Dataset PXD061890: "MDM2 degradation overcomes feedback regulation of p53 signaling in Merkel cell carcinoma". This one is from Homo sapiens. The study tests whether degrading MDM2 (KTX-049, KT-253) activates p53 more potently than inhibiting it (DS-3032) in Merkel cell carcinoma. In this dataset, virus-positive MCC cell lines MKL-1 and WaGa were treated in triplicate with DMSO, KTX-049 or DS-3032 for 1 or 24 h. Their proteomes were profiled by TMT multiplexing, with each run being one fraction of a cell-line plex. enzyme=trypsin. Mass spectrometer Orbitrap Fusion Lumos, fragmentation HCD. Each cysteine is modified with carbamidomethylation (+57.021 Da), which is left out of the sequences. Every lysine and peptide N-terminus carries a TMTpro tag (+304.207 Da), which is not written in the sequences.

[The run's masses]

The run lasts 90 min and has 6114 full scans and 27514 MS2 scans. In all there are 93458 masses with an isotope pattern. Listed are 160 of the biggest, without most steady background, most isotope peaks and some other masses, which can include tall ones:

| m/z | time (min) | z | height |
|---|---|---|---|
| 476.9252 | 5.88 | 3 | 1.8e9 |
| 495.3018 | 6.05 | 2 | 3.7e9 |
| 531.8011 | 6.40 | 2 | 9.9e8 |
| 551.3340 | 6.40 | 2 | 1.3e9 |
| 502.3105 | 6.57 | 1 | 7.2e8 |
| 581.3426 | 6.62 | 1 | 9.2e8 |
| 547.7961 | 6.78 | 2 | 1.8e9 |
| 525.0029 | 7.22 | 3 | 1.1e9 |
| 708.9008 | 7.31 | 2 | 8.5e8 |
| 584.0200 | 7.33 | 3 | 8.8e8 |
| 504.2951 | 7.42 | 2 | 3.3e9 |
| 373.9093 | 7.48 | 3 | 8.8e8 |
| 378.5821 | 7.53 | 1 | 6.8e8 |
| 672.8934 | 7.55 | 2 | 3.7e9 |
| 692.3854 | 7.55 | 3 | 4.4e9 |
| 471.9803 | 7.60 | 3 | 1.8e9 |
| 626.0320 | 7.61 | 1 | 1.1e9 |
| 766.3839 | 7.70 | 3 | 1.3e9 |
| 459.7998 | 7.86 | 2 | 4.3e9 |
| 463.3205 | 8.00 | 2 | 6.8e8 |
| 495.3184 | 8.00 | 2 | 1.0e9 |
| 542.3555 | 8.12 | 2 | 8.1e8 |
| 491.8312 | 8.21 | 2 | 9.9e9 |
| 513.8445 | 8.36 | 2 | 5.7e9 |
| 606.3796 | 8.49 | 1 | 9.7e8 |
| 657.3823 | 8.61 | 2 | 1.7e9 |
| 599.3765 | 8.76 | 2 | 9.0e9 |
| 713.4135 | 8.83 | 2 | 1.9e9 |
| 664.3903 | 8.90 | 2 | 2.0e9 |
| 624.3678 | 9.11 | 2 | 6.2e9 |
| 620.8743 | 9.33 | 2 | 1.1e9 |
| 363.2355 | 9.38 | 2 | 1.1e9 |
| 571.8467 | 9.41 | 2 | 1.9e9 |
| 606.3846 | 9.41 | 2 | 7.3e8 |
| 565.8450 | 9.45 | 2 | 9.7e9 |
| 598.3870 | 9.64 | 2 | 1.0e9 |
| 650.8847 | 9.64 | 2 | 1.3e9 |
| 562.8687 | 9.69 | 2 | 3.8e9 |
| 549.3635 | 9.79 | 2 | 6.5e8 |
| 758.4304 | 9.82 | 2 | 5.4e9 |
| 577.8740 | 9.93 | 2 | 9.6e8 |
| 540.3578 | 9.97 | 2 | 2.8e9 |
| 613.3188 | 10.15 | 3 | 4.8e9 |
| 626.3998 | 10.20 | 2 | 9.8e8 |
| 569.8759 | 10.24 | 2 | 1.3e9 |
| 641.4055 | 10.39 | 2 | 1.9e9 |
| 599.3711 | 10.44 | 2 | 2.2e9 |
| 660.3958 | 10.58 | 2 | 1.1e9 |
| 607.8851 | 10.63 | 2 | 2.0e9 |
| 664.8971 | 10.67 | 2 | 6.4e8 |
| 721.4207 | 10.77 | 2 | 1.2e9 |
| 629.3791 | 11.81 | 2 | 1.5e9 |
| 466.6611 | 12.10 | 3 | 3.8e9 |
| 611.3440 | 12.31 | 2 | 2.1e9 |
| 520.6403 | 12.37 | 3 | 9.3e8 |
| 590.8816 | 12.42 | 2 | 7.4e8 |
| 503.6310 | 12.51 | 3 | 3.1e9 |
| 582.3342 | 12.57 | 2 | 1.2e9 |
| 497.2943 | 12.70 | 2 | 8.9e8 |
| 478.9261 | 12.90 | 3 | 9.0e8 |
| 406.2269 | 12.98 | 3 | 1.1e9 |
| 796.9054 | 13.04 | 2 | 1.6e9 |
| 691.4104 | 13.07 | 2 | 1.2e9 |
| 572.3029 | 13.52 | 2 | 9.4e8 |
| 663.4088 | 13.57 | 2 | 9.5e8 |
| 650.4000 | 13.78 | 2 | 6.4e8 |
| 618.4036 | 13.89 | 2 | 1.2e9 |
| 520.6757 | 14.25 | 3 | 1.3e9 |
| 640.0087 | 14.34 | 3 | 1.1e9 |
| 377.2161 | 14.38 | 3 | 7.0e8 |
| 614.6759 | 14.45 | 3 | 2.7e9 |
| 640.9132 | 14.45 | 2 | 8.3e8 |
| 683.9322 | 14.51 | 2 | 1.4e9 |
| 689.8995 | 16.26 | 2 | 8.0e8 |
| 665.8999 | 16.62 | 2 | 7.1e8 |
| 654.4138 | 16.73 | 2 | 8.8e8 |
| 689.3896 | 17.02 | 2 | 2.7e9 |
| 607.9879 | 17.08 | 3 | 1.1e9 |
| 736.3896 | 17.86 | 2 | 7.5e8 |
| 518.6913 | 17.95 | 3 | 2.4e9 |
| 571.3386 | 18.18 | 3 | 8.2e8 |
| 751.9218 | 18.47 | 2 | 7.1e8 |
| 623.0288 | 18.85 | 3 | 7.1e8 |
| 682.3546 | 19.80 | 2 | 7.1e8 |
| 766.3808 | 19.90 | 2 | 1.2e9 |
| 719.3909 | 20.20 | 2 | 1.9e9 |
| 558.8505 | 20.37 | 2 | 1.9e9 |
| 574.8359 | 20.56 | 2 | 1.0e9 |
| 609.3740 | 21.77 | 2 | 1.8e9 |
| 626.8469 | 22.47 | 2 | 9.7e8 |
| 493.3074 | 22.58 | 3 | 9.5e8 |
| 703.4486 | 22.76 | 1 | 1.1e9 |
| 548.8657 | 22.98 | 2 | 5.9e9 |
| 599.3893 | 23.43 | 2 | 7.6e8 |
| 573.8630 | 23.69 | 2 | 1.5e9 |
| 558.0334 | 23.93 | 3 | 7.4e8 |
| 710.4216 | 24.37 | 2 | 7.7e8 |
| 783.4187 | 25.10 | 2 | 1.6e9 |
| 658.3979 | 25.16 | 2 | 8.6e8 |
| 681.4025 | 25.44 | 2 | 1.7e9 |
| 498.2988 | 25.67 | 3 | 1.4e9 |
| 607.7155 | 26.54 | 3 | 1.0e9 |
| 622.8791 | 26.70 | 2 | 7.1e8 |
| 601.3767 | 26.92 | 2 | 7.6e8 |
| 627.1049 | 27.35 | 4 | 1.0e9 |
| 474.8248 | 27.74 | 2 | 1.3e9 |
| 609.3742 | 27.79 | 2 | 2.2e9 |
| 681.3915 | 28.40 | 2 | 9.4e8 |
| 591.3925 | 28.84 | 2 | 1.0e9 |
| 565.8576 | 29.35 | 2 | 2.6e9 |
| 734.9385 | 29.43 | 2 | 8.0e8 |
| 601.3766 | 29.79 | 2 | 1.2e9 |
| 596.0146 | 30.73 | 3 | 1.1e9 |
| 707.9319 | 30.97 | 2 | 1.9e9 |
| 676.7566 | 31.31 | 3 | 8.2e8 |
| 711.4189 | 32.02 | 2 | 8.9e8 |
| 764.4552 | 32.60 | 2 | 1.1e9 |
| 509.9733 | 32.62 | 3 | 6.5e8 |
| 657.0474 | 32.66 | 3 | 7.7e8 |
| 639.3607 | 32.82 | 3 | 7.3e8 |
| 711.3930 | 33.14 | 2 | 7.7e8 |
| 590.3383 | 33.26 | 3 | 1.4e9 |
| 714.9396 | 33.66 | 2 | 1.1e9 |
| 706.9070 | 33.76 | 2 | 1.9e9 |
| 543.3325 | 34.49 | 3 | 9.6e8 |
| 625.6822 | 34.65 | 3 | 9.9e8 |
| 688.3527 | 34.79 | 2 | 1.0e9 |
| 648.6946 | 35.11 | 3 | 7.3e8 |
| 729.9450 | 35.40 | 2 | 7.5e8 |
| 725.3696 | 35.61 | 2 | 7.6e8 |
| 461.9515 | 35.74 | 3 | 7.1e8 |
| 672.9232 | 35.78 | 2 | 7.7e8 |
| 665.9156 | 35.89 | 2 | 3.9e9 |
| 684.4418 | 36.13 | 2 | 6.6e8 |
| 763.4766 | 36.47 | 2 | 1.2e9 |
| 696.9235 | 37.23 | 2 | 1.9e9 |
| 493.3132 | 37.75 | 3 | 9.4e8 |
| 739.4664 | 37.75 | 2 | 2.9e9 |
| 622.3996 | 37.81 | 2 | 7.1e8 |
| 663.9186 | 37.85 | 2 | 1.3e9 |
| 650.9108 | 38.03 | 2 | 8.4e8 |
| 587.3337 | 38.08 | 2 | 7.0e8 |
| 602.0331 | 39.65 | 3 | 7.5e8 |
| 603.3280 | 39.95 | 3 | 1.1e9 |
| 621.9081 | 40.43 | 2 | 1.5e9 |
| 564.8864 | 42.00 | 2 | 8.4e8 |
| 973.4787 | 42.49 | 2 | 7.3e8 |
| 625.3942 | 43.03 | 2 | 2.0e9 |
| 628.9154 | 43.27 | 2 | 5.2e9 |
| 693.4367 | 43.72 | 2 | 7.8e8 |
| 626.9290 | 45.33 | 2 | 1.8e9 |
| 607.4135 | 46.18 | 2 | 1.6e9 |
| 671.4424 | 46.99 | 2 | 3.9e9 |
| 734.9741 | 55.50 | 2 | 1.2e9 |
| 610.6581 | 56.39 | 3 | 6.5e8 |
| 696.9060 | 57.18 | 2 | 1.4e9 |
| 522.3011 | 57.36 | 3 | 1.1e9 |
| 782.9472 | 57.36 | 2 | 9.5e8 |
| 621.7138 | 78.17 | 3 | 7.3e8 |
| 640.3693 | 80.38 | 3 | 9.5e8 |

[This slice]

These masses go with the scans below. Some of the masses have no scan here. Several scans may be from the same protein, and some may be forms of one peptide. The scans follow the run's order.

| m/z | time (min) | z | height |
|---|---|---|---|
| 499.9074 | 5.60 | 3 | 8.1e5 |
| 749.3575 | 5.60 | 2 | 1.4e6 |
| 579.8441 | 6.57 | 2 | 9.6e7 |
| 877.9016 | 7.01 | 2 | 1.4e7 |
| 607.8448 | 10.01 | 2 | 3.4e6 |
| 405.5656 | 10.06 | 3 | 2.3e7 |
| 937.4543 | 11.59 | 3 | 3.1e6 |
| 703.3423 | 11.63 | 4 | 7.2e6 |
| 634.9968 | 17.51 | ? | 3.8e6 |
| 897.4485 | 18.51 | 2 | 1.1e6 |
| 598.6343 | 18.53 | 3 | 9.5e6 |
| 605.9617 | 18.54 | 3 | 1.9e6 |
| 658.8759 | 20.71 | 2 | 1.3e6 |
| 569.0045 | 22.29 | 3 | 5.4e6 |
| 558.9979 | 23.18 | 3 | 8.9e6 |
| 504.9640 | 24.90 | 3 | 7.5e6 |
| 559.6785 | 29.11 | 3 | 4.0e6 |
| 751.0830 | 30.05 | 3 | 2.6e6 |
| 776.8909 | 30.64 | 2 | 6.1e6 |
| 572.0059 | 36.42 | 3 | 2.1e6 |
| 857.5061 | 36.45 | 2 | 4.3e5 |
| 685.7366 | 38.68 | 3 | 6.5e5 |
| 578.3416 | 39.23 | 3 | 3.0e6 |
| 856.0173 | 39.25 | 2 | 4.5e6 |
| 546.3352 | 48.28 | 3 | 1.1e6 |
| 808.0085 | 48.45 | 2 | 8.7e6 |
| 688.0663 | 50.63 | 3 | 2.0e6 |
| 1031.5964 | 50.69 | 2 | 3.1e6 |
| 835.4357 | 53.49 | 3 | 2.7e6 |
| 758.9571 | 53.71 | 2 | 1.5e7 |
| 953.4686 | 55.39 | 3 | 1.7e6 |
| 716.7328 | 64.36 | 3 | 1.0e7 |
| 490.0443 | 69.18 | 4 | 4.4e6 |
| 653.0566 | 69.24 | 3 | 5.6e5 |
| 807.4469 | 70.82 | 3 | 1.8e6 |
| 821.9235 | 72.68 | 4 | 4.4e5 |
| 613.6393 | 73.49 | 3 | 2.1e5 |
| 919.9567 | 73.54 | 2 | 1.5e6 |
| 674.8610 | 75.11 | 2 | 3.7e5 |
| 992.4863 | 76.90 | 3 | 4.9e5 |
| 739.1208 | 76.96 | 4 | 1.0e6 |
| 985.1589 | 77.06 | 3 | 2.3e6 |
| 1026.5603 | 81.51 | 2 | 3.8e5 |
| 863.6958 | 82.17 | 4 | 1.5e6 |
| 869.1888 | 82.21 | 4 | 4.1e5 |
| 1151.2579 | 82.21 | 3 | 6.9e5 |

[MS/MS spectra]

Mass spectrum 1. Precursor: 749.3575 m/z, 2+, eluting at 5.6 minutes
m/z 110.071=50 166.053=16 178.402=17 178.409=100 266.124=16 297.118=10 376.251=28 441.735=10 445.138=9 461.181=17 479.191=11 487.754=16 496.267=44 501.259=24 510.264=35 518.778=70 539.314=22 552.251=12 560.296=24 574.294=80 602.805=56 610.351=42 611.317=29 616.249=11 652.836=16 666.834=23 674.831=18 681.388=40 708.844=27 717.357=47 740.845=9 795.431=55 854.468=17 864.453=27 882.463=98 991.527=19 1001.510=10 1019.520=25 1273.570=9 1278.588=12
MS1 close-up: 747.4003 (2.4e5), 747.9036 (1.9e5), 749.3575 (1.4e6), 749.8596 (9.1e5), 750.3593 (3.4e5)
Top hit: AYAANSHQGQM[Oxidation] 0.99
Interpreted peaks: {"166.053": "y1", "479.191": "y4", "616.249": "y5", "376.251": "b1", "539.314": "b2", "610.351": "b3", "681.388": "b4", "795.431": "b5", "882.463": "b6", "1019.520": "b7", "510.264": "b7 2+", "574.294": "b8 2+", "602.805": "b9 2+", "666.834": "b10 2+", "461.181": "y4-H2O", "552.251": "y5-CH4SO", "864.453": "b6-H2O", "1001.510": "b7-H2O", "501.259": "b7-H2O 2+", "854.468": "a6", "991.527": "a7", "717.357": "parent-CH4SO 2+", "740.845": "parent-NH3 2+", "266.124": "internal HQ", "110.071": "imm H"}

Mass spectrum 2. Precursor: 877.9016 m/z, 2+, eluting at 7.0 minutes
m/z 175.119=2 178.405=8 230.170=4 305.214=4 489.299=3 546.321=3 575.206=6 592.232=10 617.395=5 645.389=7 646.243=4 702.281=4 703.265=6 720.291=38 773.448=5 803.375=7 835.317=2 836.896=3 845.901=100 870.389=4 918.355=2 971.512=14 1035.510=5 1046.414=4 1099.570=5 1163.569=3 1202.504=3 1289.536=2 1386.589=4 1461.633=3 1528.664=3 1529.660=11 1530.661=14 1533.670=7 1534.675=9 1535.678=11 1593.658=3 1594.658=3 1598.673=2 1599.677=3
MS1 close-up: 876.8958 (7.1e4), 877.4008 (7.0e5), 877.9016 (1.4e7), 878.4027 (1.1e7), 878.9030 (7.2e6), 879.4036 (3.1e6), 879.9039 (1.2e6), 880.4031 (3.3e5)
Top hit: unassigned

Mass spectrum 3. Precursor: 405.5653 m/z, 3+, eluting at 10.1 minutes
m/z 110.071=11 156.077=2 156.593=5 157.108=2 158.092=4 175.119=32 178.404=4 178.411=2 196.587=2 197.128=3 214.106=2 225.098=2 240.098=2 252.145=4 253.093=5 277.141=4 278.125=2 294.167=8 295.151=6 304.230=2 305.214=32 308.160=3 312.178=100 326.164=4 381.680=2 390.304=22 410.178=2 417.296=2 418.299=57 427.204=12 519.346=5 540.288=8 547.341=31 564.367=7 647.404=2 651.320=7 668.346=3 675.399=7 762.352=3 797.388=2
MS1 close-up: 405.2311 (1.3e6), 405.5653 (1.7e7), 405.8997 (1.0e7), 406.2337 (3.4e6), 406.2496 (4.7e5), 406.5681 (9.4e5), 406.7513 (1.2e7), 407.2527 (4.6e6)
Top hit: LEQLDHR 0.99
Interpreted peaks: {"175.119": "y1", "312.178": "y2", "156.593": "y2 2+", "427.204": "y3", "214.106": "y3 2+", "540.288": "y4", "668.346": "y5", "797.388": "y6", "418.299": "b1", "547.341": "b2", "675.399": "b3", "157.108": "y1-H2O", "158.092": "y1-NH3", "294.167": "y2-H2O", "295.151": "y2-NH3", "410.178": "y3-NH3", "651.320": "y5-NH3", "326.164": "y5-NH3 2+", "390.304": "a1", "519.346": "a2", "647.404": "a3", "225.098": "internal DH-CO", "253.093": "internal DH", "110.071": "imm H", "305.214": "whole tag"}

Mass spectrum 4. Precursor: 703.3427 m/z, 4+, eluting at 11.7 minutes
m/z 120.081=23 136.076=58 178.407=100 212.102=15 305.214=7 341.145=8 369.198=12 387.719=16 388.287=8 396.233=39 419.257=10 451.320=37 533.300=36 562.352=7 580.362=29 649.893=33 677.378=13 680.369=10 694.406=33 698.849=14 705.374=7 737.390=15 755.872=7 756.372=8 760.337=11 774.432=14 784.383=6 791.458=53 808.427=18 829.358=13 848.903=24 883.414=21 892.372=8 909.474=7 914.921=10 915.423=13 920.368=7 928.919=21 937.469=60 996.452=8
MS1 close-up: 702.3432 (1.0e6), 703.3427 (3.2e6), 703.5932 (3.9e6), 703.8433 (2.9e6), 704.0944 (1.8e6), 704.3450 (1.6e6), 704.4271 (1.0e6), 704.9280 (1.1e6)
Top hit: NNFGAEPPHQNGECYPNEK 0.99
Interpreted peaks: {"451.320": "y1", "580.362": "y2", "694.406": "y3", "791.458": "y4", "396.233": "y4 2+", "419.257": "b1", "533.300": "b2", "680.369": "b3", "737.390": "b4", "808.427": "b5", "937.469": "b6", "698.849": "b10 2+", "755.872": "b11 2+", "784.383": "b12 2+", "848.903": "b13 2+", "928.919": "b14 2+", "562.352": "y2-H2O", "677.378": "y3-NH3", "774.432": "y4-NH3", "387.719": "y4-NH3 2+", "909.474": "a6", "212.102": "internal PN", "341.145": "internal PNE", "120.081": "imm F", "136.076": "imm Y", "305.214": "whole tag", "756.372": "b11 2+ 13C"}

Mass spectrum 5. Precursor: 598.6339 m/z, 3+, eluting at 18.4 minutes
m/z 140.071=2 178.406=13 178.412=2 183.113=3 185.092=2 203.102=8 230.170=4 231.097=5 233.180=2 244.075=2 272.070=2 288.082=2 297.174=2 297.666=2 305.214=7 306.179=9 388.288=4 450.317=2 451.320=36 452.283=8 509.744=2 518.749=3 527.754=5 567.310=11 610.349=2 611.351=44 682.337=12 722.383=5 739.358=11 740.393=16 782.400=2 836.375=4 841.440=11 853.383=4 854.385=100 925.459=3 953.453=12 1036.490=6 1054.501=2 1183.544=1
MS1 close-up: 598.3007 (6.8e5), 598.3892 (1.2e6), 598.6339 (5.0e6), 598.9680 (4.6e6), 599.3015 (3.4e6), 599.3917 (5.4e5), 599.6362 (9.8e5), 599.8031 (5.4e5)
Top hit: FDDGDVTECK 0.99
Interpreted peaks: {"451.320": "y1", "611.351": "y2", "306.179": "y2 2+", "740.393": "y3", "841.440": "y4", "452.283": "b1", "567.310": "b2", "682.337": "b3", "739.358": "b4", "854.385": "b5", "953.453": "b6", "1054.501": "b7", "1183.544": "b8", "297.666": "y2-NH3 2+", "722.383": "y3-H2O", "836.375": "b5-H2O", "1036.490": "b7-H2O", "925.459": "a6", "203.102": "internal TE-CO", "231.097": "internal TE", "288.082": "internal DDG", "305.214": "whole tag"}

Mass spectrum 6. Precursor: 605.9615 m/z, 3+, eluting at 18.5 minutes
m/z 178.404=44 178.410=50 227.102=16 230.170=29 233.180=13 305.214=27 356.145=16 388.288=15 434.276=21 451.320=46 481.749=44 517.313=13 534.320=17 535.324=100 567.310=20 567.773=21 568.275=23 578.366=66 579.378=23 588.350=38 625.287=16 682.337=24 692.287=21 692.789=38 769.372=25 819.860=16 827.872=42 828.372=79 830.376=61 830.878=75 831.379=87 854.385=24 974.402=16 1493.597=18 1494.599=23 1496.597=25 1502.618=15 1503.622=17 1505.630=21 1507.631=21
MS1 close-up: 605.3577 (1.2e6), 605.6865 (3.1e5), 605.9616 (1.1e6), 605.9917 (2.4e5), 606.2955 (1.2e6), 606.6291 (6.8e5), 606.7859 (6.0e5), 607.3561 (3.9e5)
Top hit: FDDGDVTECK and a sodium ion in place of a proton (+21.982 Da), position not fixed by the fragments 0.30
Interpreted peaks: {"451.320": "y1", "481.749": "y5 2+", "567.773": "y7 2+", "625.287": "y8 2+", "567.310": "b2", "682.337": "b3", "854.385": "b5", "305.214": "whole tag", "568.275": "y7 2+ 13C"}

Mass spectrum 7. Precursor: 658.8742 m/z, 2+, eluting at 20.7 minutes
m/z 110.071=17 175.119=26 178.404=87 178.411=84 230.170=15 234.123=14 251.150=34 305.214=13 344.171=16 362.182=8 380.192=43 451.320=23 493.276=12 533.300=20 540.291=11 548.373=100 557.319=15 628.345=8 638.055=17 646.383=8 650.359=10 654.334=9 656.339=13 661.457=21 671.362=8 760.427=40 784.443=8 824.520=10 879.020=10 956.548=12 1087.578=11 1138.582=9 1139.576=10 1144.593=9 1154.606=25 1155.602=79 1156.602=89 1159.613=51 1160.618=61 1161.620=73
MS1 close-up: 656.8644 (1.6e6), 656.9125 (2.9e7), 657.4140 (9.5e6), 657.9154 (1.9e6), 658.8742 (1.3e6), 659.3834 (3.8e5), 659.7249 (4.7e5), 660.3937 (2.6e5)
Top hit: NNLNPVWR 0.99
Interpreted peaks: {"175.119": "y1", "557.319": "y4", "671.362": "y5", "784.443": "y6", "533.300": "b2", "646.383": "b3", "760.427": "b4", "956.548": "b6", "344.171": "y2-NH3", "540.291": "y4-NH3", "654.334": "y5-NH3", "650.359": "parent-NH3 2+", "305.214": "whole tag"}

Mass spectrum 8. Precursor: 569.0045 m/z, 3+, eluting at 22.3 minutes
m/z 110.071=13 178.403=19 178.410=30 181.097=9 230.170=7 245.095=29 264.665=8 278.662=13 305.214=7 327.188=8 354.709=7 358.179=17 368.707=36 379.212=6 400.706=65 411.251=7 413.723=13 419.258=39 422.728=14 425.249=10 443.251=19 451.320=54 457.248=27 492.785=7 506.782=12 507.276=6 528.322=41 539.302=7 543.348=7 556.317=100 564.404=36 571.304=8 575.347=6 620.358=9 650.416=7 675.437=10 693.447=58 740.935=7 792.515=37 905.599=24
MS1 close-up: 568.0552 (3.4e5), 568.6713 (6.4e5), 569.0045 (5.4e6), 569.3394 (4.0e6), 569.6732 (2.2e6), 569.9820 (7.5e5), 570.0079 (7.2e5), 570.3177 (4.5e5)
Top hit: NHPM[Oxidation]LVELK 0.99
Interpreted peaks: {"451.320": "y1", "564.404": "y2", "693.447": "y3", "792.515": "y4", "905.599": "y5", "575.347": "y7 2+", "419.258": "b1", "556.317": "b2", "278.662": "b2 2+", "327.188": "b3 2+", "400.706": "b4 2+", "457.248": "b5 2+", "506.782": "b6 2+", "571.304": "b7 2+", "675.437": "y3-H2O", "543.348": "y7-CH4SO 2+", "528.322": "a2", "245.095": "internal PM[Oxidation]", "358.179": "internal PM[Oxidation]L", "110.071": "imm H", "305.214": "whole tag"}

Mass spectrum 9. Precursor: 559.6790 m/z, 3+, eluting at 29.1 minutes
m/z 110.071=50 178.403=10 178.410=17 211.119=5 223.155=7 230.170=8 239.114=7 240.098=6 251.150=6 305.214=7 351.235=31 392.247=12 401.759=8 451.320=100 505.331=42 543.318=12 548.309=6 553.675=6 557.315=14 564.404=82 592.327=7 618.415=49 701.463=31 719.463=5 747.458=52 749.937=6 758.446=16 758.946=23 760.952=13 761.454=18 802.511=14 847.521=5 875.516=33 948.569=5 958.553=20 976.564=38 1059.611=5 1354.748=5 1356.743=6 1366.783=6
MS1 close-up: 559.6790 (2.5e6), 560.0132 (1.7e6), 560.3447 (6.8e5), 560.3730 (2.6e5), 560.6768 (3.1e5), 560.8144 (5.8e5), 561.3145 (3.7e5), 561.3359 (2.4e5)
Top hit: SLLEQTHLK 0.99
Interpreted peaks: {"451.320": "y1", "564.404": "y2", "701.463": "y3", "351.235": "y3 2+", "802.511": "y4", "401.759": "y4 2+", "1059.611": "y6", "392.247": "b1", "505.331": "b2", "618.415": "b3", "747.458": "b4", "875.516": "b5", "976.564": "b6", "557.315": "b7 2+", "958.553": "b6-H2O", "548.309": "b7-H2O 2+", "719.463": "a4", "847.521": "a5", "948.569": "a6", "553.675": "parent-H2O 3+", "211.119": "internal TH-CO", "223.155": "internal HL-CO", "239.114": "internal TH", "251.150": "internal HL", "110.071": "imm H", "305.214": "whole tag"}

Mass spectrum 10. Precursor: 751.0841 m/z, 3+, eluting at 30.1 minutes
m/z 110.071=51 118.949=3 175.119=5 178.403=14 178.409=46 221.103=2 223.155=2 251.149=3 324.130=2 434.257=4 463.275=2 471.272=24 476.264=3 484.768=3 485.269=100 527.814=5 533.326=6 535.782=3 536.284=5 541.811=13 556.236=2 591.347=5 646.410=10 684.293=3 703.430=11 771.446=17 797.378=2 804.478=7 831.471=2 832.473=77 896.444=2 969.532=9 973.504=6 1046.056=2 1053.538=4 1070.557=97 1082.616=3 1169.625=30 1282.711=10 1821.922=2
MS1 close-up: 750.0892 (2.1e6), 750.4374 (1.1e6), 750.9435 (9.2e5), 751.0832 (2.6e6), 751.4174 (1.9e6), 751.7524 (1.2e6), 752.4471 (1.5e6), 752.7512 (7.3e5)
Top hit: EVLGEHIVPSDQQQIVR 0.99
Interpreted peaks: {"175.119": "y1", "771.446": "y6", "973.504": "y8", "1070.557": "y9", "535.782": "y9 2+", "1169.625": "y10", "1282.711": "y11", "434.257": "b1", "533.326": "b2", "646.410": "b3", "703.430": "b4", "832.473": "b5", "969.532": "b6", "485.269": "b6 2+", "1082.616": "b7", "541.811": "b7 2+", "591.347": "b8 2+", "1053.538": "y9-NH3", "476.264": "b6-H2O 2+", "804.478": "a5", "223.155": "internal HI-CO", "251.149": "internal HI", "324.130": "internal GEH", "556.236": "internal PSDQQ", "684.293": "internal PSDQQQ", "110.071": "imm H"}

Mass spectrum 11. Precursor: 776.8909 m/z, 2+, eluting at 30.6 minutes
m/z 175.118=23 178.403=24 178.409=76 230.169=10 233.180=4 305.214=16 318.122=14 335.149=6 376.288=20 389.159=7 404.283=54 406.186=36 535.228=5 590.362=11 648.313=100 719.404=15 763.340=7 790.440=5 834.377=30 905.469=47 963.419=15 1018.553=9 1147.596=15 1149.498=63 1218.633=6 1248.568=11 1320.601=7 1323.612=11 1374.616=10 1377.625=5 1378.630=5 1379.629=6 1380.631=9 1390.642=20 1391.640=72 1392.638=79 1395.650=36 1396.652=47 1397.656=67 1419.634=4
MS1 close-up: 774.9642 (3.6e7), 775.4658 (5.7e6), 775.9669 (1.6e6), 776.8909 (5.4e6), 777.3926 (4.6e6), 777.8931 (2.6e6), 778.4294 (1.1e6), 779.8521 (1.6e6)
Top hit: VWEADLEACR 0.99
Interpreted peaks: {"175.118": "y1", "335.149": "y2", "406.186": "y3", "535.228": "y4", "648.313": "y5", "763.340": "y6", "834.377": "y7", "963.419": "y8", "1149.498": "y9", "404.283": "b1", "590.362": "b2", "719.404": "b3", "790.440": "b4", "905.469": "b5", "1018.553": "b6", "1147.596": "b7", "1218.633": "b8", "318.122": "y2-NH3", "389.159": "y3-NH3", "376.288": "a1", "305.214": "whole tag"}

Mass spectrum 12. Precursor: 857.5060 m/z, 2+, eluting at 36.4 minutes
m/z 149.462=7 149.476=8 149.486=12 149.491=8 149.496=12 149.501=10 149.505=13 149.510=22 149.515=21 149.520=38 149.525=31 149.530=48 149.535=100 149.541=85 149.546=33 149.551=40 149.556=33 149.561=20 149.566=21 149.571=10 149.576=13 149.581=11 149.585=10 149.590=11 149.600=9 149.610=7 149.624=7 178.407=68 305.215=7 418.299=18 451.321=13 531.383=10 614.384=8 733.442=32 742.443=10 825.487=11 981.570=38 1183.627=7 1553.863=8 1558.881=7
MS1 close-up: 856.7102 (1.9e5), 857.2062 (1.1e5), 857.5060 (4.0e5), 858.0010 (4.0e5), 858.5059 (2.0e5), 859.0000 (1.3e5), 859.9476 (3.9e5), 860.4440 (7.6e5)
Top hit: LLSDPAAGAYK 0.99
Interpreted peaks: {"451.321": "y1", "614.384": "y2", "742.443": "y4", "981.570": "y7", "1183.627": "y9", "418.299": "b1", "531.383": "b2", "733.442": "b4", "305.215": "whole tag"}

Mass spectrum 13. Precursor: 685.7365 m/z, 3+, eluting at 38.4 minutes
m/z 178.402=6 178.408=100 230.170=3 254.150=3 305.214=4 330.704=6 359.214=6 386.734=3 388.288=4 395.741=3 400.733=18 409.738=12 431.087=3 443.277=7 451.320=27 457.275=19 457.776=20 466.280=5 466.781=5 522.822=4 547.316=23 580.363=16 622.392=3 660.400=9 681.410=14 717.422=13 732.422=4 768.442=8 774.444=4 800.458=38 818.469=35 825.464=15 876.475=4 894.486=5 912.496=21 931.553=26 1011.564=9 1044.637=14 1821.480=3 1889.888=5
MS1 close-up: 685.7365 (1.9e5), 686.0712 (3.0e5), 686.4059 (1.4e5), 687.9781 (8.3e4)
Top hit: NQLGTIIVSGSTEK 0.99
Interpreted peaks: {"451.320": "y1", "580.363": "y2", "681.410": "y3", "768.442": "y4", "825.464": "y5", "912.496": "y6", "1011.564": "y7", "547.316": "b2", "660.400": "b3", "717.422": "b4", "818.469": "b5", "931.553": "b6", "1044.637": "b7", "894.486": "y6-H2O", "800.458": "b5-H2O", "305.214": "whole tag"}

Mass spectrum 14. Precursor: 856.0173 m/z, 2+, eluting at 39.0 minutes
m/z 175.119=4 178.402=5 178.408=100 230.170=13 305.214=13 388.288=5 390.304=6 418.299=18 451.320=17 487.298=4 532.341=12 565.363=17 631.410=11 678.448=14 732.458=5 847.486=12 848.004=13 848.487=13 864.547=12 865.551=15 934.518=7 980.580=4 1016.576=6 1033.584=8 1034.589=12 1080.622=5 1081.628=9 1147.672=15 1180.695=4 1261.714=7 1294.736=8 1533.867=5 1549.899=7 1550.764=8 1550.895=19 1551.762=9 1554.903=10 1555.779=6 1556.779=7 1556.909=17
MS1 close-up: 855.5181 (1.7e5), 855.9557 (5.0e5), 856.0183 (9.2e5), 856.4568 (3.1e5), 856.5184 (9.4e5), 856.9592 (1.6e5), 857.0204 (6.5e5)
Top hit: LNVTDSVINK 0.99
Interpreted peaks: {"451.320": "y1", "565.363": "y2", "678.448": "y3", "864.547": "y5", "1080.622": "y7", "418.299": "b1", "532.341": "b2", "631.410": "b3", "732.458": "b4", "847.486": "b5", "934.518": "b6", "1033.584": "b7", "390.304": "a1", "305.214": "whole tag"}

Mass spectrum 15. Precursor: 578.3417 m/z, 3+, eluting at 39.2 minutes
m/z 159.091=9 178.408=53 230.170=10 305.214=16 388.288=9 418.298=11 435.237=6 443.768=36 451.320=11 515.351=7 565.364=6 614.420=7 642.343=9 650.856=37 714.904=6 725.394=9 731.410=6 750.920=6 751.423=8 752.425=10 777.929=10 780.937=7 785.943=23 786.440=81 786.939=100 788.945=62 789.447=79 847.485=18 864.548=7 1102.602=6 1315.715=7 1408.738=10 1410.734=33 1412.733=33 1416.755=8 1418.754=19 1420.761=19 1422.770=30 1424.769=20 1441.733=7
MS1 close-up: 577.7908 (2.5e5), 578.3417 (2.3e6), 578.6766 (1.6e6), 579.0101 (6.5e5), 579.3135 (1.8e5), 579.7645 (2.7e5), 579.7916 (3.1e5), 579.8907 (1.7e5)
Top hit: LNVTDSVINK with a sodium ion in place of a proton (+21.982 Da) (unlocalised) 0.40
Interpreted peaks: {"451.320": "y1", "565.364": "y2", "864.548": "y5", "1102.602": "y7", "1315.715": "y9", "418.298": "b1", "305.214": "whole tag"}

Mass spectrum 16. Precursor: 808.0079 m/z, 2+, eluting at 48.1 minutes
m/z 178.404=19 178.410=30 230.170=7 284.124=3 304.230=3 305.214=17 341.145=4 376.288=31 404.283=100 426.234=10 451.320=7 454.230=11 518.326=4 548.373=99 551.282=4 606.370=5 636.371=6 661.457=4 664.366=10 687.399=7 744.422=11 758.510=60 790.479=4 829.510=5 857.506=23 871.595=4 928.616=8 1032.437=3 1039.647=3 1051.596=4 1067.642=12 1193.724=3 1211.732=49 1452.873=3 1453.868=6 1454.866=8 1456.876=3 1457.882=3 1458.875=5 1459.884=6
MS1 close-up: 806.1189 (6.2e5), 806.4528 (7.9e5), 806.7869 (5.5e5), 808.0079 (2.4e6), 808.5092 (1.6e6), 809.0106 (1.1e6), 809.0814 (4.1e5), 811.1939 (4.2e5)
Top hit: VPGEGLPLPK 0.99
Interpreted peaks: {"451.320": "y1", "548.373": "y2", "661.457": "y3", "758.510": "y4", "871.595": "y5", "928.616": "y6", "1211.732": "y9", "606.370": "y9 2+", "404.283": "b1", "687.399": "b4", "744.422": "b5", "857.506": "b6", "1067.642": "b8", "1039.647": "y7-H2O", "1193.724": "y9-H2O", "376.288": "a1", "829.510": "a6", "284.124": "internal PGE", "341.145": "internal PGEG", "454.230": "internal PGEGL", "551.282": "internal PGEGLP", "305.214": "whole tag"}

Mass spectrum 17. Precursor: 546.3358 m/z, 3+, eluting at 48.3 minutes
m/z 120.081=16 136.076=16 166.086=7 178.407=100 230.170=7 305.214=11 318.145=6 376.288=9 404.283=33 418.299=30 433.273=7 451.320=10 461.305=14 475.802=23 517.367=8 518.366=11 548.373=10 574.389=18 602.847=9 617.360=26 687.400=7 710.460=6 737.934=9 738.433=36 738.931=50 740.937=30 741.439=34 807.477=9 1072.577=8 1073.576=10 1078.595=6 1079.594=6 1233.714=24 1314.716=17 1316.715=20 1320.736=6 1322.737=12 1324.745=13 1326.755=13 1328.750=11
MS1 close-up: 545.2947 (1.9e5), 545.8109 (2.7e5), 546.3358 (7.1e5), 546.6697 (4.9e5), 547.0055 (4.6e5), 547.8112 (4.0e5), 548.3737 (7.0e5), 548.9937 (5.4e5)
Top hit: unidentified

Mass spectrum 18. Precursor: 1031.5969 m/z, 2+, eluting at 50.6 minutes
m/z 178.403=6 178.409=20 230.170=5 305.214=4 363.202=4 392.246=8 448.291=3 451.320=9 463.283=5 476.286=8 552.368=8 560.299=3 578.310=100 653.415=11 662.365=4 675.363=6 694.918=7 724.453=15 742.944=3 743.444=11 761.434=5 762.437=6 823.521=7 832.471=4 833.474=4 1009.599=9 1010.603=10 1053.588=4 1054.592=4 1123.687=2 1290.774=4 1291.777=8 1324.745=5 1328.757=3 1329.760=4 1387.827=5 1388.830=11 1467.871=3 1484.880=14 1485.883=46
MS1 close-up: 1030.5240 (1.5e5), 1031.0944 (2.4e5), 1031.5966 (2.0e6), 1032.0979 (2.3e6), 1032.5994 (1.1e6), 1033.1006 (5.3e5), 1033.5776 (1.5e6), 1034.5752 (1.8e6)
Top hit: SADPPPAIWVATTK 0.99
Interpreted peaks: {"451.320": "y1", "552.368": "y2", "653.415": "y3", "724.453": "y4", "823.521": "y5", "1009.599": "y6", "1290.774": "y9", "1387.827": "y10", "1484.880": "y11", "742.944": "y11 2+", "392.246": "b1", "463.283": "b2", "578.310": "b3", "675.363": "b4", "1053.588": "b8", "560.299": "b3-H2O", "363.202": "internal PPPA", "476.286": "internal PPPAI", "662.365": "internal PPPAIW", "305.214": "whole tag", "1010.603": "y6 13C", "1054.592": "b8 13C"}

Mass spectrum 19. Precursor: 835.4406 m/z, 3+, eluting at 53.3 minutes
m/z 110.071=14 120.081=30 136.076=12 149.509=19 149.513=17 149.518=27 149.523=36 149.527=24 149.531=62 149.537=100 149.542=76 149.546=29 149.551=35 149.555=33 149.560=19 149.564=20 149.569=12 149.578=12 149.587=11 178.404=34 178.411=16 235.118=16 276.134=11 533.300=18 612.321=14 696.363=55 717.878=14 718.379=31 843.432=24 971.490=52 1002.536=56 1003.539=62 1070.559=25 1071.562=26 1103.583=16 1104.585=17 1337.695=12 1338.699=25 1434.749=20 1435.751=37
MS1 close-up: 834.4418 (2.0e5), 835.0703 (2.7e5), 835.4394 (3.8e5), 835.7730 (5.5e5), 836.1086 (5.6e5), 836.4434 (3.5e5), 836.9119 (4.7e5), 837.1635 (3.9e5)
Top hit: GNGYFQVPPHTPVIFGEAGGR 0.90
Interpreted peaks: {"1002.536": "y10", "1103.583": "y11", "1337.695": "y13", "1434.749": "y14", "717.878": "y14 2+", "533.300": "b3", "696.363": "b4", "843.432": "b5", "971.490": "b6", "1070.559": "b7", "110.071": "imm H", "120.081": "imm F", "136.076": "imm Y", "1003.539": "y10 13C", "1071.562": "b7 13C", "1104.585": "y11 13C"}

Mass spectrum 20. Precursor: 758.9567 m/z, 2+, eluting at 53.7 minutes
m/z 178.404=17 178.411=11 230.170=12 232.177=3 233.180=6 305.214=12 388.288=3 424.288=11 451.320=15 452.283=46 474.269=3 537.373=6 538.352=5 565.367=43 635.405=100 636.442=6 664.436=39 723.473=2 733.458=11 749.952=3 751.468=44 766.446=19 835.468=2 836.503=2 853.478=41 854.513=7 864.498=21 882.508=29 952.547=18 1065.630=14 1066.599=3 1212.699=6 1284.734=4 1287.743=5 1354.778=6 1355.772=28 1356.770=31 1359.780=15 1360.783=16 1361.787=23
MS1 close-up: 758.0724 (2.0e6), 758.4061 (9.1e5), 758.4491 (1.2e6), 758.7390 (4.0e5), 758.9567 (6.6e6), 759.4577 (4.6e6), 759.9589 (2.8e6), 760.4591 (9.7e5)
Top hit: FLVSMPSK 0.99
Interpreted peaks: {"451.320": "y1", "538.352": "y2", "635.405": "y3", "766.446": "y4", "853.478": "y5", "952.547": "y6", "1065.630": "y7", "452.283": "b1", "565.367": "b2", "664.436": "b3", "751.468": "b4", "882.508": "b5", "1066.599": "b7", "835.468": "y5-H2O", "733.458": "b4-H2O", "864.498": "b5-H2O", "424.288": "a1", "537.373": "a2", "636.442": "a3", "723.473": "a4", "854.513": "a5", "749.952": "parent-H2O 2+", "305.214": "whole tag"}

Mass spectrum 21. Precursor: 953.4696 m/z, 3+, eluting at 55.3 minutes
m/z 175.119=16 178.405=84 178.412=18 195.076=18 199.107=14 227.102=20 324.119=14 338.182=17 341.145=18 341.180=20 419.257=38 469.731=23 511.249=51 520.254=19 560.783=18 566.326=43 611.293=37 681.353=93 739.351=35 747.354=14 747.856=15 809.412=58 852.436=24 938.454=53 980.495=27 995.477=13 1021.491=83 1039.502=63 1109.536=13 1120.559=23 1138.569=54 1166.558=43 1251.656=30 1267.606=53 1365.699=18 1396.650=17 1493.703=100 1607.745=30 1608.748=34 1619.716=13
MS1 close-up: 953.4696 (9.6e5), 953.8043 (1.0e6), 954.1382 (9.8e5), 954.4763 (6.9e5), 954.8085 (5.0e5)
Top hit: NFDQETVINPETGEQIQSWYR 0.99
Interpreted peaks: {"175.119": "y1", "338.182": "y2", "611.293": "y4", "739.351": "y5", "852.436": "y6", "980.495": "y7", "1109.536": "y8", "1166.558": "y9", "1267.606": "y10", "1396.650": "y11", "1493.703": "y12", "747.354": "y12 2+", "1607.745": "y13", "419.257": "b1", "566.326": "b2", "681.353": "b3", "809.412": "b4", "938.454": "b5", "1039.502": "b6", "1138.569": "b7", "1251.656": "b8", "1365.699": "b9", "1021.491": "b6-H2O", "1120.559": "b7-H2O", "199.107": "internal PE-CO", "227.102": "internal PE", "341.145": "internal NPE", "747.856": "y12 2+ 13C", "1608.748": "y13 13C"}

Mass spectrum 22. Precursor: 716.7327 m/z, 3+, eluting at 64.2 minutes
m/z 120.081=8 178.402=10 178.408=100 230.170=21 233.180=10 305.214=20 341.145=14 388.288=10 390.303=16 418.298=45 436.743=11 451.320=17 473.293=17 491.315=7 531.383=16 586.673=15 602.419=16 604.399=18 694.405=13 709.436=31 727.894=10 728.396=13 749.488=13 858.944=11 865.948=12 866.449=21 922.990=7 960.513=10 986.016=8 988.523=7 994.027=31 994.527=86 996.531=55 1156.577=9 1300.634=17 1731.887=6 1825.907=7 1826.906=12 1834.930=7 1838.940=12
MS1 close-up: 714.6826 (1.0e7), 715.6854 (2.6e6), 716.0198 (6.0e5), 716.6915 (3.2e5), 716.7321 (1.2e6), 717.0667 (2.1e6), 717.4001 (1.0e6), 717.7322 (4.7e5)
Top hit: IIAFVGSPVEDNEK with a sodium ion in place of a proton (+21.982 Da); the site is not settled 0.90
Interpreted peaks: {"451.320": "y1", "694.405": "y3", "1156.577": "y7", "1300.634": "y9", "865.948": "y13 2+", "418.298": "b1", "531.383": "b2", "602.419": "b3", "749.488": "b4", "390.303": "a1", "120.081": "imm F", "305.214": "whole tag", "866.449": "y13 2+ 13C"}

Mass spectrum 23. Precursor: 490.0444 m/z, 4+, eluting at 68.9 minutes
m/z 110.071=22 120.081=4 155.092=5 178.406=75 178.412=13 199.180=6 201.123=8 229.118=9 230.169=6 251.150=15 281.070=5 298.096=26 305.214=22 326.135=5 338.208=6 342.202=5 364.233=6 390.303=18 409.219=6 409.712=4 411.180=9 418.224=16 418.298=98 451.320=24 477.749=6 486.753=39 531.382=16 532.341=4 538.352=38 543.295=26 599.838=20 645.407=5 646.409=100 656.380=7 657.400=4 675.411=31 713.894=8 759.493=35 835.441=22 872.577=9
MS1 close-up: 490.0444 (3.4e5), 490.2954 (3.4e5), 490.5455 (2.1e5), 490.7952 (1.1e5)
Top hit: IIDLLLHCHSK 0.99
Interpreted peaks: {"451.320": "y1", "538.352": "y2", "675.411": "y3", "338.208": "y3 2+", "835.441": "y4", "418.224": "y4 2+", "486.753": "y5 2+", "543.295": "y6 2+", "599.838": "y7 2+", "656.380": "y8 2+", "713.894": "y9 2+", "418.298": "b1", "531.382": "b2", "646.409": "b3", "759.493": "b4", "872.577": "b5", "657.400": "y3-H2O", "409.219": "y4-H2O 2+", "409.712": "y4-NH3 2+", "477.749": "y5-H2O 2+", "390.303": "a1", "201.123": "internal ID-CO", "229.118": "internal ID", "251.150": "internal LH", "298.096": "internal HC", "342.202": "internal IDL", "364.233": "internal LLH", "411.180": "internal LHC", "110.071": "imm H", "305.214": "whole tag"}

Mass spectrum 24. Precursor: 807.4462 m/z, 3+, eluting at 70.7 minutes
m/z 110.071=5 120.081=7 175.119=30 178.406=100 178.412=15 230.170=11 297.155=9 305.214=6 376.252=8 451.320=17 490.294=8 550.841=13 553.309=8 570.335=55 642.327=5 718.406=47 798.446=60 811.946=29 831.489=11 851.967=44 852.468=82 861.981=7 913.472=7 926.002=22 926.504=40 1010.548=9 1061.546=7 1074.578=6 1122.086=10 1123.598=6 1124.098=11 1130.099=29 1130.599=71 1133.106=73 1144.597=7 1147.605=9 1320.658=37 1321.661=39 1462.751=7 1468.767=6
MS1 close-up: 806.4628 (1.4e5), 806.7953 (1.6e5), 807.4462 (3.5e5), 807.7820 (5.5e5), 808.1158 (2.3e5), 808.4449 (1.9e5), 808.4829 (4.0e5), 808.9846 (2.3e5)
Top hit: ANIDILRPYFDVEPAQVR 0.99
Interpreted peaks: {"175.119": "y1", "570.335": "y5", "798.446": "y7", "913.472": "y8", "1320.658": "y11", "851.967": "y14 2+", "376.252": "b1", "490.294": "b2", "718.406": "b4", "831.489": "b5", "550.841": "b7 2+", "811.946": "b11 2+", "926.002": "b13 2+", "553.309": "y5-NH3", "852.468": "b12-H2O 2+", "297.155": "internal PAQ", "120.081": "imm F", "305.214": "whole tag", "926.504": "b13 2+ 13C", "1321.661": "y11 13C"}

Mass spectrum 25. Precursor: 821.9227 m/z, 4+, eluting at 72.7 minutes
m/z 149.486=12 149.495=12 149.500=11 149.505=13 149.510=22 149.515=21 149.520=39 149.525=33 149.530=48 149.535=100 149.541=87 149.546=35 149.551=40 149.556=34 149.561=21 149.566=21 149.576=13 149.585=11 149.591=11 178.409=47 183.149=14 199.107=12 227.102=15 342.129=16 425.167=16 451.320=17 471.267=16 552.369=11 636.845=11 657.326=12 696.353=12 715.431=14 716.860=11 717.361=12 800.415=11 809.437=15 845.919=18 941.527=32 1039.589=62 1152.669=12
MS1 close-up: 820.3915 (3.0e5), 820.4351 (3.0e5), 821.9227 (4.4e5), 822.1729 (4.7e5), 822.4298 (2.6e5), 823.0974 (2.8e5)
Top hit: FHAHYIAQCWAPEDTIPLQDLVAAGR as its M+1 isotope 0.60
Interpreted peaks: {"1039.589": "y10", "1152.669": "y11", "636.845": "b8 2+", "716.860": "b9 2+", "717.361": "b9 2+ 13C"}

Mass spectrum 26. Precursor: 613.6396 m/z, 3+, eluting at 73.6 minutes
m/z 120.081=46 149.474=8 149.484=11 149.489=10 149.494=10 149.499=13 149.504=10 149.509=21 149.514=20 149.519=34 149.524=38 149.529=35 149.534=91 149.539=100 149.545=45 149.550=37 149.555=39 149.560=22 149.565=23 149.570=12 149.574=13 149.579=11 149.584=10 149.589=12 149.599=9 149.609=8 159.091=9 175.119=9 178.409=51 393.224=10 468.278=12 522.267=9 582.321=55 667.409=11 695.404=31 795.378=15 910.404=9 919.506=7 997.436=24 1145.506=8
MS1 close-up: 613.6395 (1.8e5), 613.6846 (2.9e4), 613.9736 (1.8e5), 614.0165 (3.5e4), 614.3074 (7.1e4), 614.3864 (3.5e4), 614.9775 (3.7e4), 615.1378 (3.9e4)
Top hit: YNIFSDSWEAFR 0.99
Interpreted peaks: {"175.119": "y1", "393.224": "y3", "522.267": "y4", "795.378": "y6", "910.404": "y7", "997.436": "y8", "468.278": "b1", "582.321": "b2", "695.404": "b3", "667.409": "a3", "120.081": "imm F", "159.091": "imm W"}

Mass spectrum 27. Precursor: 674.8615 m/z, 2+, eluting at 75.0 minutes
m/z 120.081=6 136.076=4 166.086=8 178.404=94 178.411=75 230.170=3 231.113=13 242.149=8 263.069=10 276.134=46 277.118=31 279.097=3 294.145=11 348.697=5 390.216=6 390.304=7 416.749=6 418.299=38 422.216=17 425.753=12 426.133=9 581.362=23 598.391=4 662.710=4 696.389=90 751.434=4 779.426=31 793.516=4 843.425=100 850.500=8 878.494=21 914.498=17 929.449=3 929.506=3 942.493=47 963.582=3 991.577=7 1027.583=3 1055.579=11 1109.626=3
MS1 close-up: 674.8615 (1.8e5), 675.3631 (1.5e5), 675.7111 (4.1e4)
Top hit: LYDM[Oxidation]VLQF 0.99
Interpreted peaks: {"166.086": "y1", "294.145": "y2", "418.299": "b1", "581.362": "b2", "696.389": "b3", "843.425": "b4", "942.493": "b5", "1055.579": "b6", "276.134": "y2-H2O", "277.118": "y2-NH3", "779.426": "b4-CH4SO", "878.494": "b5-CH4SO", "991.577": "b6-CH4SO", "390.304": "a1", "914.498": "a5", "1027.583": "a6", "242.149": "internal LQ", "263.069": "internal DM[Oxidation]", "279.097": "internal YD", "426.133": "internal YDM[Oxidation]", "120.081": "imm F", "136.076": "imm Y"}

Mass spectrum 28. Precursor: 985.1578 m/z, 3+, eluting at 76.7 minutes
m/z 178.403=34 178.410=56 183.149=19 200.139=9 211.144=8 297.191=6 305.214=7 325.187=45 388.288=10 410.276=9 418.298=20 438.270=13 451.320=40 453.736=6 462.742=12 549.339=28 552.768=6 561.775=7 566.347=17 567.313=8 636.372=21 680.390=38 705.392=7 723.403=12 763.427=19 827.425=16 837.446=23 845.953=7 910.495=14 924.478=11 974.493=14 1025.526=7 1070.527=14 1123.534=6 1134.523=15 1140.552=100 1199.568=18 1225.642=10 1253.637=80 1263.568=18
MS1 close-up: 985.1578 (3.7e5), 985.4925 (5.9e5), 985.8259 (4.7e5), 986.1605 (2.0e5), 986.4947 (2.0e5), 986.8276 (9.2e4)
Top hit: LMSSNSTDLPLNIECFM[Oxidation]NDK 0.99
Interpreted peaks: {"451.320": "y1", "566.347": "y2", "680.390": "y3", "827.425": "y4", "974.493": "y5", "1134.523": "y6", "1263.568": "y7", "418.298": "b1", "549.339": "b2", "636.372": "b3", "723.403": "b4", "837.446": "b5", "924.478": "b6", "1025.526": "b7", "1140.552": "b8", "1253.637": "b9", "763.427": "y4-CH4SO", "910.495": "y5-CH4SO", "1070.527": "y6-CH4SO", "1199.568": "y7-CH4SO", "705.392": "b4-H2O", "1123.534": "b8-NH3", "1225.642": "a9", "183.149": "internal LP-CO", "211.144": "internal LP", "325.187": "internal PLN", "438.270": "internal LPLN", "567.313": "internal PLNIE", "305.214": "whole tag"}

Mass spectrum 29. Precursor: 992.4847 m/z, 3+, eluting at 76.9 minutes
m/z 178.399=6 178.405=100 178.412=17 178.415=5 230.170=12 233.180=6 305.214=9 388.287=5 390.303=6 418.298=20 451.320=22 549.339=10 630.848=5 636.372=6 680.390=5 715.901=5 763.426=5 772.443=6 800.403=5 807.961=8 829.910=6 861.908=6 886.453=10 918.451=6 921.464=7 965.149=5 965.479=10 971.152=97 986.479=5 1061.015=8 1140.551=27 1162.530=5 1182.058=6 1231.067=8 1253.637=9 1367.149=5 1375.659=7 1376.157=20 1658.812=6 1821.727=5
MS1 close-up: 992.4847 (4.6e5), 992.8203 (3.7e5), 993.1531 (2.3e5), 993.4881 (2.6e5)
Top hit: unknown

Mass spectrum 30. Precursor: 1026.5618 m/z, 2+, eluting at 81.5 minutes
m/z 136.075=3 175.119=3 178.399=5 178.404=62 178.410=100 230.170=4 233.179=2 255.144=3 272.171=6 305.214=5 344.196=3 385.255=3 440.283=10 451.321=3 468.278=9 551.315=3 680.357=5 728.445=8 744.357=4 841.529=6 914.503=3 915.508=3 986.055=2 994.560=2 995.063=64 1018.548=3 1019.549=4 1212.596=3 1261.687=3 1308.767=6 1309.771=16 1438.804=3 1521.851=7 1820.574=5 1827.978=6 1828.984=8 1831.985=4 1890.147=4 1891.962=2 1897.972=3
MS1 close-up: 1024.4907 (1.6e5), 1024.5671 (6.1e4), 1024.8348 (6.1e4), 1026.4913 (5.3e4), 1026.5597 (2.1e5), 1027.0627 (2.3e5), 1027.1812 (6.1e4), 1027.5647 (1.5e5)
Top hit: YM[Oxidation]EPLQEIPFVIPR 0.90
Interpreted peaks: {"175.119": "y1", "272.171": "y2", "385.255": "y3", "728.445": "y6", "841.529": "y7", "1308.767": "y11", "468.278": "b1", "744.357": "b3", "255.144": "y2-NH3", "551.315": "b2-CH4SO", "680.357": "b3-CH4SO", "1018.548": "b6-CH4SO", "440.283": "a1", "994.560": "parent-CH4SO 2+", "136.075": "imm Y", "305.214": "whole tag", "1019.549": "b6-CH4SO 13C"}

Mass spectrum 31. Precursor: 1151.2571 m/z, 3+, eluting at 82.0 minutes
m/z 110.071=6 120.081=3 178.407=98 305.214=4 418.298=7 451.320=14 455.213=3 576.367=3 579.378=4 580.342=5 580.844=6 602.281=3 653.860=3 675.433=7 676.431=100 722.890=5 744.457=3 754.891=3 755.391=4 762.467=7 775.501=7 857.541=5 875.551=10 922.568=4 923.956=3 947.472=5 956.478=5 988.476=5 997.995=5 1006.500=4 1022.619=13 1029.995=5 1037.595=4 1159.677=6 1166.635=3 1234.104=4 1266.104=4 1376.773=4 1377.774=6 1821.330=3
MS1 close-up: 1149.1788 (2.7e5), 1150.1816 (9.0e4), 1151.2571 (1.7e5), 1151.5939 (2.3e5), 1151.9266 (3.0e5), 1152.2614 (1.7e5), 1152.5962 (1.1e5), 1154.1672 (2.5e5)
Top hit: IGTVSIFHM[Oxidation]SDSYSETPLEDFVPQK 0.99
Interpreted peaks: {"451.320": "y1", "579.378": "y2", "676.431": "y3", "775.501": "y4", "922.568": "y5", "1037.595": "y6", "1166.635": "y7", "1376.773": "y9", "418.298": "b1", "576.367": "b3", "675.433": "b4", "762.467": "b5", "875.551": "b6", "1022.619": "b7", "1159.677": "b8", "580.342": "b8 2+", "653.860": "b9 2+", "754.891": "b11 2+", "744.457": "b5-H2O", "857.541": "b6-H2O", "455.213": "internal PLED", "602.281": "internal PLEDF", "110.071": "imm H", "120.081": "imm F", "305.214": "whole tag", "580.844": "b8 2+ 13C", "755.391": "b11 2+ 13C", "1377.774": "y9 13C"}

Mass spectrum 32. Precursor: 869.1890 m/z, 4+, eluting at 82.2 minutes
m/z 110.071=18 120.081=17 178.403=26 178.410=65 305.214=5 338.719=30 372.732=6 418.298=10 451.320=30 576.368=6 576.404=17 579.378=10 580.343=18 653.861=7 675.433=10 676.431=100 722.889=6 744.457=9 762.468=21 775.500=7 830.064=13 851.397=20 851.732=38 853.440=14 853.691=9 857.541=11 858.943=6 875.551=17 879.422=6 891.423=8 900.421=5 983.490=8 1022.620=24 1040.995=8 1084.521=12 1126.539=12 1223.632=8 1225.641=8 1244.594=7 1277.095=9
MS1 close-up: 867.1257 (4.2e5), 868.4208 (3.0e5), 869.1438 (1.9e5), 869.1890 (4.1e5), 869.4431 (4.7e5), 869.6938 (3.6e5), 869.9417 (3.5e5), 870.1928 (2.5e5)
Against scan 31, this peptide measures about 21.98 Da heavier. Recurring here: scan 31's b6, b7, b8 2+, b9 2+, y1, y2, y3 and y4.
Top hit: IGTVSIFHM[Oxidation]SDSYSETPLEDFVPQK plus a sodium ion in place of a proton (+21.982 Da), site not determined 0.90
Interpreted peaks: {"451.320": "y1", "579.378": "y2", "676.431": "y3", "338.719": "y3 2+", "775.500": "y4", "983.490": "y14 2+", "1040.995": "y15 2+", "1084.521": "y16 2+", "418.298": "b1", "576.368": "b3", "675.433": "b4", "762.468": "b5", "875.551": "b6", "1022.620": "b7", "580.343": "b8 2+", "653.861": "b9 2+", "744.457": "b5-H2O", "857.541": "b6-H2O", "110.071": "imm H", "120.081": "imm F", "305.214": "whole tag"}

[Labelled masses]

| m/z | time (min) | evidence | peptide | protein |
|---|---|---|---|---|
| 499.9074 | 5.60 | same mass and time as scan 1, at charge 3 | AYAANSHQGQM[Oxidation] | DPP3 |
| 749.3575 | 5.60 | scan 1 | AYAANSHQGQM[Oxidation] | DPP3 |
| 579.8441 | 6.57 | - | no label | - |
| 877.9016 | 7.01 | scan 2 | no label | - |
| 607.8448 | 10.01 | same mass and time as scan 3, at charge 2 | LEQLDHR | NELFB |
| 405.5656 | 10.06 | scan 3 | LEQLDHR | NELFB |
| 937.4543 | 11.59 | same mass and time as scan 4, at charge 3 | NNFGAEPPHQNGECYPNEK | HSPH1 |
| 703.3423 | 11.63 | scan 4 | NNFGAEPPHQNGECYPNEK | HSPH1 |
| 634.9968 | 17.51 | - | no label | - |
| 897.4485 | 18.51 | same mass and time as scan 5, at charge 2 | FDDGDVTECK | USP9X (or a close relative) |
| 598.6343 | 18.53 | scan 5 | FDDGDVTECK | USP9X (or a close relative) |
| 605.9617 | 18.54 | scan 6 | FDDGDVTECK and a sodium ion in place of a proton (+21.982 Da), position not fixed by the fragments (only a guess) | USP9X (or a close relative), if the peptide is right |
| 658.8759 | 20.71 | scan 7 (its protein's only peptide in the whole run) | NNLNPVWR | CPNE3 (rests on one peptide) |
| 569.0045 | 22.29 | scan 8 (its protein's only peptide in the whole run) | NHPM[Oxidation]LVELK | LSM4 (rests on one peptide) |
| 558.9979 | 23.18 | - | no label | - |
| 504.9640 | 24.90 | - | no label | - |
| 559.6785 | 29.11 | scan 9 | SLLEQTHLK | HSPH1 |
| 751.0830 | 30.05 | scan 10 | EVLGEHIVPSDQQQIVR | EIF1AD |
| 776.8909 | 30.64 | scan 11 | VWEADLEACR | DISC1 |
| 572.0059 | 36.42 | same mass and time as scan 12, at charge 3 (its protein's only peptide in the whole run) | LLSDPAAGAYK | TIMELESS (rests on one peptide) |
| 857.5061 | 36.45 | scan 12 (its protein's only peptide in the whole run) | LLSDPAAGAYK | TIMELESS (rests on one peptide) |
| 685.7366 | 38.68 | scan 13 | NQLGTIIVSGSTEK | WDR48 |
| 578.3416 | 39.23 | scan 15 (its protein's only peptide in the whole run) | LNVTDSVINK with a sodium ion in place of a proton (+21.982 Da); the site is not settled (only a guess) | RIOK1, if the peptide is right (rests on one peptide) |
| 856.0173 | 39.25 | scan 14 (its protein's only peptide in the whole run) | LNVTDSVINK | RIOK1 (rests on one peptide) |
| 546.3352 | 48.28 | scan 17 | no label | - |
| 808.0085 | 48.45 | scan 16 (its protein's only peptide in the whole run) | VPGEGLPLPK | DNAJB1 (rests on one peptide) |
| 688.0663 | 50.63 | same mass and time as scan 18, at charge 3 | SADPPPAIWVATTK | WDR48 |
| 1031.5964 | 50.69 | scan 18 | SADPPPAIWVATTK | WDR48 |
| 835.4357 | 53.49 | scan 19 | GNGYFQVPPHTPVIFGEAGGR | WDR48 |
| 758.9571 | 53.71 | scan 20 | FLVSMPSK | EIF1AD |
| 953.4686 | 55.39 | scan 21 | NFDQETVINPETGEQIQSWYR | DPP3 |
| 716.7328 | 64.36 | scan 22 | IIAFVGSPVEDNEK with a sodium ion in place of a proton (+21.982 Da); the site is not settled | PSMD4 |
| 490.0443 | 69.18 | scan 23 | IIDLLLHCHSK | USP9X |
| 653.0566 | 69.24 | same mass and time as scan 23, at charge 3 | IIDLLLHCHSK | USP9X |
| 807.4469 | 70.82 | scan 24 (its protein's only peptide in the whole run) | ANIDILRPYFDVEPAQVR | YIPF3 (rests on one peptide) |
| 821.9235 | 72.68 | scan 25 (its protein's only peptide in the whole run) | FHAHYIAQCWAPEDTIPLQDLVAAGR as its M+1 isotope (uncertain) | TSEN34, if the peptide is right (rests on one peptide) |
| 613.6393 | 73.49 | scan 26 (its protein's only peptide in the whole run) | YNIFSDSWEAFR | KLHL42 (rests on one peptide) |
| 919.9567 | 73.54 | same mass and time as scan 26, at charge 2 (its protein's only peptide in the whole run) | YNIFSDSWEAFR | KLHL42 (rests on one peptide) |
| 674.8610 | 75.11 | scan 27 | LYDM[Oxidation]VLQF | NELFB |
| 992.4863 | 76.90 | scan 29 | no label | - |
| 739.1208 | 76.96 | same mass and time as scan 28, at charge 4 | LMSSNSTDLPLNIECFM[Oxidation]NDK | HSPH1 |
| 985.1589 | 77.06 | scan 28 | LMSSNSTDLPLNIECFM[Oxidation]NDK | HSPH1 |
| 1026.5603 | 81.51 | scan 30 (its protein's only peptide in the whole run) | YM[Oxidation]EPLQEIPFVIPR | VPS13B (rests on one peptide) |
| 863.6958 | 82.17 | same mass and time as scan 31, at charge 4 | IGTVSIFHM[Oxidation]SDSYSETPLEDFVPQK | PDCD11 |
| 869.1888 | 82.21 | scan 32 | IGTVSIFHM[Oxidation]SDSYSETPLEDFVPQK with a sodium ion in place of a proton (+21.982 Da) (unlocalised) | PDCD11 |
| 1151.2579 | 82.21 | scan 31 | IGTVSIFHM[Oxidation]SDSYSETPLEDFVPQK | PDCD11 |

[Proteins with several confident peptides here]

- Scans 1 and 21: 2 peptides of Dipeptidyl peptidase 3 (DPP3, Q9NY33). These scans cover residues 267-277 and 470-490 of its 737 residues.
- Scans 3 and 27: 2 peptides of Negative elongation factor B (NELFB, Q8WX92). These scans cover residues 214-221 and 548-554 of its 580 residues.
- Scans 4, 9 and 28: 3 peptides of Heat shock protein 105 kDa (HSPH1, Q92598). These scans cover residues 276-295, 323-331 and 832-850 of its 858 residues.
- Scans 5 and 23: 2 peptides of Ubiquitin carboxyl-terminal hydrolase 9X (USP9X, Q93008). These scans cover residues 1316-1326 and 1900-1909 of its 2554 residues. 1 of the peptides could also come from a close relative. Scan 6 may belong here too.
- Scans 10 and 20: 2 peptides of Probable RNA-binding protein EIF1AD (EIF1AD, Q8N9N8). These scans cover residues 13-29 and 49-56 of its 165 residues.
- Scans 13, 18 and 19: 3 peptides of WD repeat-containing protein 48 (WDR48, Q8TAF3). These scans cover residues 177-190, 305-318 and 503-523 of its 677 residues.